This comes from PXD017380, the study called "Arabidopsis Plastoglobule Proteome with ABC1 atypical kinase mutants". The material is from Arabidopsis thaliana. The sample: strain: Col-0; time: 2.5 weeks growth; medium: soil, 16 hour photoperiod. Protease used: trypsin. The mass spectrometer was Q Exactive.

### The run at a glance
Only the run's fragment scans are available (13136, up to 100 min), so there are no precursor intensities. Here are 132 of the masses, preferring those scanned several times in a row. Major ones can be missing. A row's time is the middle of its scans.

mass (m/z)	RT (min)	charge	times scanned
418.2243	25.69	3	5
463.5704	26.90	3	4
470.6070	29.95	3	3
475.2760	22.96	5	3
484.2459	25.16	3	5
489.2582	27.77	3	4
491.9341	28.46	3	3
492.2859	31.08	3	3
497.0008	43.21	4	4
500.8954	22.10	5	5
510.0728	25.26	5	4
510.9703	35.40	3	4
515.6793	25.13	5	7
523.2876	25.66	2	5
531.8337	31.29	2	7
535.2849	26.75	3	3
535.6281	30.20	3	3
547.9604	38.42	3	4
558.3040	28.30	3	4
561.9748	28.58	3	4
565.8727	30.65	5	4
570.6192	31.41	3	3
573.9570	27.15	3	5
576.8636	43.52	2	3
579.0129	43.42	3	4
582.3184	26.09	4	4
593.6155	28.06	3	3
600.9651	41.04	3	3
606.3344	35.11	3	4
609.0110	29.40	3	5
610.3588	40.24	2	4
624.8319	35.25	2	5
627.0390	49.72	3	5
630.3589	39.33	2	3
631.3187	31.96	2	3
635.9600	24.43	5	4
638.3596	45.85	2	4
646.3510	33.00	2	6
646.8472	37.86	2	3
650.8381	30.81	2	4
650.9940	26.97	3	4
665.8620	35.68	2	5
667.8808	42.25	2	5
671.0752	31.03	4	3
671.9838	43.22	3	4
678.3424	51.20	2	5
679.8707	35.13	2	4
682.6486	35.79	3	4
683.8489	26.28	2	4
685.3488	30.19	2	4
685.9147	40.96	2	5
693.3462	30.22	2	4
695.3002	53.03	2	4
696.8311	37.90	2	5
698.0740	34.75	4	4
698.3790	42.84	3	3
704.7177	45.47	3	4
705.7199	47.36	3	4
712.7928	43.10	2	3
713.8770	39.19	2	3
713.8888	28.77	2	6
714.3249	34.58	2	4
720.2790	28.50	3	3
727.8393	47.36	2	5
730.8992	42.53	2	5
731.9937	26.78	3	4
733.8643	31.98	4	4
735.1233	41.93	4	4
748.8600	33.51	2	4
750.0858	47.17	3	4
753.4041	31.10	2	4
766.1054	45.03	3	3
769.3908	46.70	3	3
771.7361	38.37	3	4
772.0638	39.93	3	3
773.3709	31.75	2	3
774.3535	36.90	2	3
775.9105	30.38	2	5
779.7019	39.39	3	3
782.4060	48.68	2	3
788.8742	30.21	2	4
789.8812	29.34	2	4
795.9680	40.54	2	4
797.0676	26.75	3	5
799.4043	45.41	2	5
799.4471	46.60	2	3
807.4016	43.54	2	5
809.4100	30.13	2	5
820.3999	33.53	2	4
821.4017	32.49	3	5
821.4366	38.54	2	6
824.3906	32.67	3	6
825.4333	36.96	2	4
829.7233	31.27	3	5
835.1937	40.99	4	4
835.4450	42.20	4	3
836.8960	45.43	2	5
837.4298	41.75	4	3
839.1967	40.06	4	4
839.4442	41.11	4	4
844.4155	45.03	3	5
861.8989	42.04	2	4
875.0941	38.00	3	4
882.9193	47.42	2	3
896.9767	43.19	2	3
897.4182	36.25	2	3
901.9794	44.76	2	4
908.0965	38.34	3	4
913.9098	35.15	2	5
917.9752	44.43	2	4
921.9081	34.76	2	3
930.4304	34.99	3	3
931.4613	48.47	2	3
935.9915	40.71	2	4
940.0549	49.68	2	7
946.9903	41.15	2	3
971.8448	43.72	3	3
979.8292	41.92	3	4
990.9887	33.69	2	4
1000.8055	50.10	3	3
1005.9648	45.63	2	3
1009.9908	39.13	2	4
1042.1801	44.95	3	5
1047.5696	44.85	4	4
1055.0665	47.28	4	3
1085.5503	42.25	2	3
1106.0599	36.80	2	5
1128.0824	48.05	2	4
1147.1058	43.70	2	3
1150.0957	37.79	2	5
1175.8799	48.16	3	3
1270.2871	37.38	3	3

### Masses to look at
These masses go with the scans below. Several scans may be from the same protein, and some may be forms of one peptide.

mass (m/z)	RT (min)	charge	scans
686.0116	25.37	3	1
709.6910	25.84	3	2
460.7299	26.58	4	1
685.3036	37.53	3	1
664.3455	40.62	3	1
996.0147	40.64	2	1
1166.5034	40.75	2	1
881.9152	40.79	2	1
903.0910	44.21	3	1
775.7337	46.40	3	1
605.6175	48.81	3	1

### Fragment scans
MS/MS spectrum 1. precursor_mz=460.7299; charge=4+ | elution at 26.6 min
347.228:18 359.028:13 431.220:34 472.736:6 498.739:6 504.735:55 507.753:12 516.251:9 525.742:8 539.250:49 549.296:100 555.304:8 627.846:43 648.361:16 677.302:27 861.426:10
Possible peptides: {"SDSIHHIAM[Oxidation]SPVSDSLK": "90%"}
Protein: hypothetical protein (At3g20680, A0A384KMG1)
Peak assignments:
347.228  y3
549.296  y5
648.361  y6
677.302  b6
861.426  b8
431.220  b8++
504.735  b9++
539.250  b10-H2O++

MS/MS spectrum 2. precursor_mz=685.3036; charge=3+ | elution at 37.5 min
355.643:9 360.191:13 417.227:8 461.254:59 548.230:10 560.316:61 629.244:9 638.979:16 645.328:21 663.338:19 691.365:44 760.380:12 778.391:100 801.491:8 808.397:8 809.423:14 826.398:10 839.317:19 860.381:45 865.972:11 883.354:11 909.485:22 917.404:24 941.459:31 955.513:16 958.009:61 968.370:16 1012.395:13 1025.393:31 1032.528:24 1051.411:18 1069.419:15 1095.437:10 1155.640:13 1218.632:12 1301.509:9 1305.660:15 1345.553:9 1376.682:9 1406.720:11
Possible peptides: {"AFNPTQAEETYSMVTANR with an aluminium ion in place of three protons (+23.958 Da); the site is not settled": "40%"}
Protein: Photosystem II D2 protein (psbD, P56761), if the peptide is right
Peak assignments:
461.254  y4
560.316  y5
691.365  y6
778.391  y7
941.459  y8
883.354  b8
1012.395  b9
760.380  y7-H2O
1095.437  b10-H2O
1345.553  b12-H2O

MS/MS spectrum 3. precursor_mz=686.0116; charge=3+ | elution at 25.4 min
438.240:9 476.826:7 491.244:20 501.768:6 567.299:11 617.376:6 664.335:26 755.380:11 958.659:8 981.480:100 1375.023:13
Possible peptides: {"PPTAAPEPNTVPETSPTGHR": "90%"}
Protein: L-ornithine N5-acetyltransferase NATA1 (NATA1, Q9ZV05)
Peak assignments:
567.299  y5
755.380  y7
981.480  y9
491.244  y9++
438.240  b5
664.335  b7

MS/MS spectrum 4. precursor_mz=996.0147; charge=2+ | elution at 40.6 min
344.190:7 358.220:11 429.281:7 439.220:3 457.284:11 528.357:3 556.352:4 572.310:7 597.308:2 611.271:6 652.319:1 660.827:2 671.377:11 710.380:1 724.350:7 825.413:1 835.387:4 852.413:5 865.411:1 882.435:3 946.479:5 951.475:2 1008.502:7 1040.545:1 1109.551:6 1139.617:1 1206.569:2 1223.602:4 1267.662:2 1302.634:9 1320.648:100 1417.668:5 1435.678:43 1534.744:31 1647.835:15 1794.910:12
Possible peptides: {"VPFLVDPNTGVQLGDYEK": "99%"}
Protein: hypothetical protein (AT9943_LOCUS15162, A0A7G2EYL9)
Peak assignments:
439.220  y3
611.271  y5
724.350  y6
852.413  y7
951.475  y8
1008.502  y9
1109.551  y10
1223.602  y11
1320.648  y12
660.827  y12++
1435.678  y13
1534.744  y14
1647.835  y15
1794.910  y16
946.479  y17++
457.284  b4
556.352  b5
671.377  b6
1040.545  b10
1139.617  b11
1267.662  b12
835.387  y7-NH3
1206.569  y11-NH3
1302.634  y12-H2O
652.319  y12-NH3++
1417.668  y13-H2O
528.357  a5
572.310  PFLVD internal

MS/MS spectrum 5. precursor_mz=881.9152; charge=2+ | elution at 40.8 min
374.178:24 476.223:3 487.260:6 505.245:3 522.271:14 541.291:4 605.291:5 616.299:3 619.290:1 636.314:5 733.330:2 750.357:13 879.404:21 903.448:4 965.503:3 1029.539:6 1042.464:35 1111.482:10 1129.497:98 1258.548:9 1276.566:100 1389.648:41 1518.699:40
Possible peptides: {"MLELFSYENNPYSR": "99%"}
Protein: hypothetical protein (AT9943_LOCUS15162, A0A7G2EYL9)
Peak assignments:
522.271  y4
636.314  y5
750.357  y6
879.404  y7
1042.464  y8
1129.497  y9
1276.566  y10
1389.648  y11
1518.699  y12
374.178  b3
487.260  b4
505.245  y4-NH3
619.290  y5-NH3
733.330  y6-NH3
1111.482  y9-H2O
1258.548  y10-H2O

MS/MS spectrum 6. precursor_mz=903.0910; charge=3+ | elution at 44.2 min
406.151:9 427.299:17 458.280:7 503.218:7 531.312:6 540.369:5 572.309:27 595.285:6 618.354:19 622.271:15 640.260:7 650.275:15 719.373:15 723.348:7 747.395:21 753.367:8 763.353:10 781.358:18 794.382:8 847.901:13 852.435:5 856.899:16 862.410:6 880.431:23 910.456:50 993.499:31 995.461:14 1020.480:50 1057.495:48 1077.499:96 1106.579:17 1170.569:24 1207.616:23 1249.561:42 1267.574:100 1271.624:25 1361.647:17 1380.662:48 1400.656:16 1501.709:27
Possible peptides: {"EM[Oxidation]FPFLVDPNTETLM[Oxidation]YESGDIVK": "99%"}
Protein: hypothetical protein (AT9943_LOCUS15162, A0A7G2EYL9)
Peak assignments:
531.312  y5
618.354  y6
747.395  y7
910.456  y8
1057.495  y9
1170.569  y10
1271.624  y11
1400.656  y12
1501.709  y13
856.899  y15++
1020.480  y18++
781.358  b6
880.431  b7
995.461  b8
1106.579  y10-CH4SO
1207.616  y11-CH4SO
847.901  y15-H2O++
406.151  b3-H2O
650.275  b5-H2O
763.353  b6-H2O
862.410  b7-H2O
753.367  a6
852.435  a7
572.309  PFLVD internal

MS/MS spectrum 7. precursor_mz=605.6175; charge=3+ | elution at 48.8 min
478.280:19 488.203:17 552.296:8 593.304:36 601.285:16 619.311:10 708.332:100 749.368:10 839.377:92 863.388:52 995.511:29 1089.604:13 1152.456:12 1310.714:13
Possible peptides: {"DEKDLFDIMDDW[Trp->Kynurenin]LR": "85%"}
Protein: Photosystem II D2 protein (psbD, P56761)
Peak assignments:
478.280  y3
593.304  y4
708.332  y5
839.377  y6
488.203  b4
601.285  b5
863.388  b7

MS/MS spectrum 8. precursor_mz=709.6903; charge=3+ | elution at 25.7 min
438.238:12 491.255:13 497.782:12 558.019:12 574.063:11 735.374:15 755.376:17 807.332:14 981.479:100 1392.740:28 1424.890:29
Compared with scan 3, the neutral mass is about 71.04 Da heavier. Recurring here: that scan's y7 and y9. Shifted by that mass: scan 3's b7 to 735.374 (b8 here).
Possible peptides: {"APPTAAPEPNTVPETSPTGHR": "60%"}
Protein: L-ornithine N5-acetyltransferase NATA1 (NATA1, Q9ZV05), if the peptide is right
Peak assignments:
755.376  y7
981.479  y9
438.238  b5
735.374  b8
491.255  b6-H2O

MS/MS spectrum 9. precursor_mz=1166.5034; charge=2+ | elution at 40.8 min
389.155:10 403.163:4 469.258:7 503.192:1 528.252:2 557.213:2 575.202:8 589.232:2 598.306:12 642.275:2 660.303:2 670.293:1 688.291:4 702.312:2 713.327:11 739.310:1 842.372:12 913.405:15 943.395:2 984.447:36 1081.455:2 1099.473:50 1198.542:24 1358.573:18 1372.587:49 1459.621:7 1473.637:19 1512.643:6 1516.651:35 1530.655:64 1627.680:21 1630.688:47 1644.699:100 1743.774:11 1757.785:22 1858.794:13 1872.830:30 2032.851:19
Possible peptides: {"GEIC[Carbamidomethyl]DINGTC[Propionamide]VDAAEDEFFR": "90%"}
Protein: ATP synthase gamma chain 1, chloroplastic (ATPC1, Q01908)
Peak assignments:
469.258  y3
598.306  y4
713.327  y5
842.372  y6
913.405  y7
984.447  y8
1099.473  y9
1198.542  y10
1372.587  y11
1473.637  y12
1530.655  y13
1644.699  y14
1757.785  y15
1872.830  y16
2032.851  y17
1081.455  y9-H2O
1512.643  y13-H2O
1627.680  y14-NH3
670.293  b6-H2O
943.395  b9-NH3
403.163  EIC[Carbamidomethyl] internal
503.192  C[Carbamidomethyl]DIN internal

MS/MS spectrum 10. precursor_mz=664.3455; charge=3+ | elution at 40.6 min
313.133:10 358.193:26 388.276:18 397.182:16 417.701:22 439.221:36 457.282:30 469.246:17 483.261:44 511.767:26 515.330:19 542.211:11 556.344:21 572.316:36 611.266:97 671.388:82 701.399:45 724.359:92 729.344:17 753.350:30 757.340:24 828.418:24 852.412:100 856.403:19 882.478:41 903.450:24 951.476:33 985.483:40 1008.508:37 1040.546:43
The same neutral mass as scan 4, at another charge and at about the same time. Shared peaks include scan 4's b6, b10, y3, y5, y6, y7, y8 and y9.
Possible peptides: {"VPFLVDPNTGVQLGDYEK": "99%"}
Protein: hypothetical protein (AT9943_LOCUS15162, A0A7G2EYL9)
Peak assignments:
439.221  y3
611.266  y5
724.359  y6
852.412  y7
951.476  y8
1008.508  y9
457.282  b4
556.344  b5
671.388  b6
882.478  b8
1040.546  b10
417.701  y7-H2O++
469.246  PNTGV internal

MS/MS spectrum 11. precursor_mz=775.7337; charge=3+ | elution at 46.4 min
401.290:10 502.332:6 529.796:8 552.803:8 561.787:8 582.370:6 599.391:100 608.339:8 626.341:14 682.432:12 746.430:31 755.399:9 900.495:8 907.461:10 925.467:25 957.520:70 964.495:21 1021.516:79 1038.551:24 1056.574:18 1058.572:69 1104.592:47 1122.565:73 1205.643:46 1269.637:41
Possible peptides: {"GPSTGLLESTLFTGW[Dioxidation]M[Oxidation]PTLLR": "90%"}
Protein: hypothetical protein (AT9943_LOCUS15162, A0A7G2EYL9)
Peak assignments:
401.290  y3
502.332  y4
599.391  y5
746.430  y6
964.495  y7
1021.516  y8
1122.565  y9
561.787  y9++
1269.637  y10
755.399  b8
1056.574  b11
582.370  y5-NH3
682.432  y6-CH4SO
900.495  y7-CH4SO
957.520  y8-CH4SO
1058.572  y9-CH4SO
1205.643  y10-CH4SO
608.339  b7-H2O
925.467  b10-H2O
1038.551  b11-H2O

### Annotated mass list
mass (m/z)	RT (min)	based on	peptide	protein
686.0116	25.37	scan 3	PPTAAPEPNTVPETSPTGHR	NATA1
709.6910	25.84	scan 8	APPTAAPEPNTVPETSPTGHR (uncertain)	NATA1, if the peptide is right
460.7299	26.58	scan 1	SDSIHHIAM[Oxidation]SPVSDSLK	hypothetical protein (A0A384KMG1)
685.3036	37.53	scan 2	AFNPTQAEETYSMVTANR with an aluminium ion in place of three protons (+23.958 Da); the site is not settled (only a guess)	psbD, if the peptide is right
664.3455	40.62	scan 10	VPFLVDPNTGVQLGDYEK	hypothetical protein (A0A7G2EYL9)
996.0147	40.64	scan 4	VPFLVDPNTGVQLGDYEK	hypothetical protein (A0A7G2EYL9)
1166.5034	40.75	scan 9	GEIC[Carbamidomethyl]DINGTC[Propionamide]VDAAEDEFFR	ATPC1
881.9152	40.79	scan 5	MLELFSYENNPYSR	hypothetical protein (A0A7G2EYL9)
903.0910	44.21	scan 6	EM[Oxidation]FPFLVDPNTETLM[Oxidation]YESGDIVK	hypothetical protein (A0A7G2EYL9)
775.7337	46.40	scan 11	GPSTGLLESTLFTGW[Dioxidation]M[Oxidation]PTLLR	hypothetical protein (A0A7G2EYL9)
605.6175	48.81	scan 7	DEKDLFDIMDDW[Trp->Kynurenin]LR	psbD

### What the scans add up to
- Scans 4, 5, 6, 10 and 11: 4 peptides of hypothetical protein (AT9943_LOCUS15162, A0A7G2EYL9). These scans cover residues 820-842, 853-873, 892-905 and 942-959 of its 974 residues.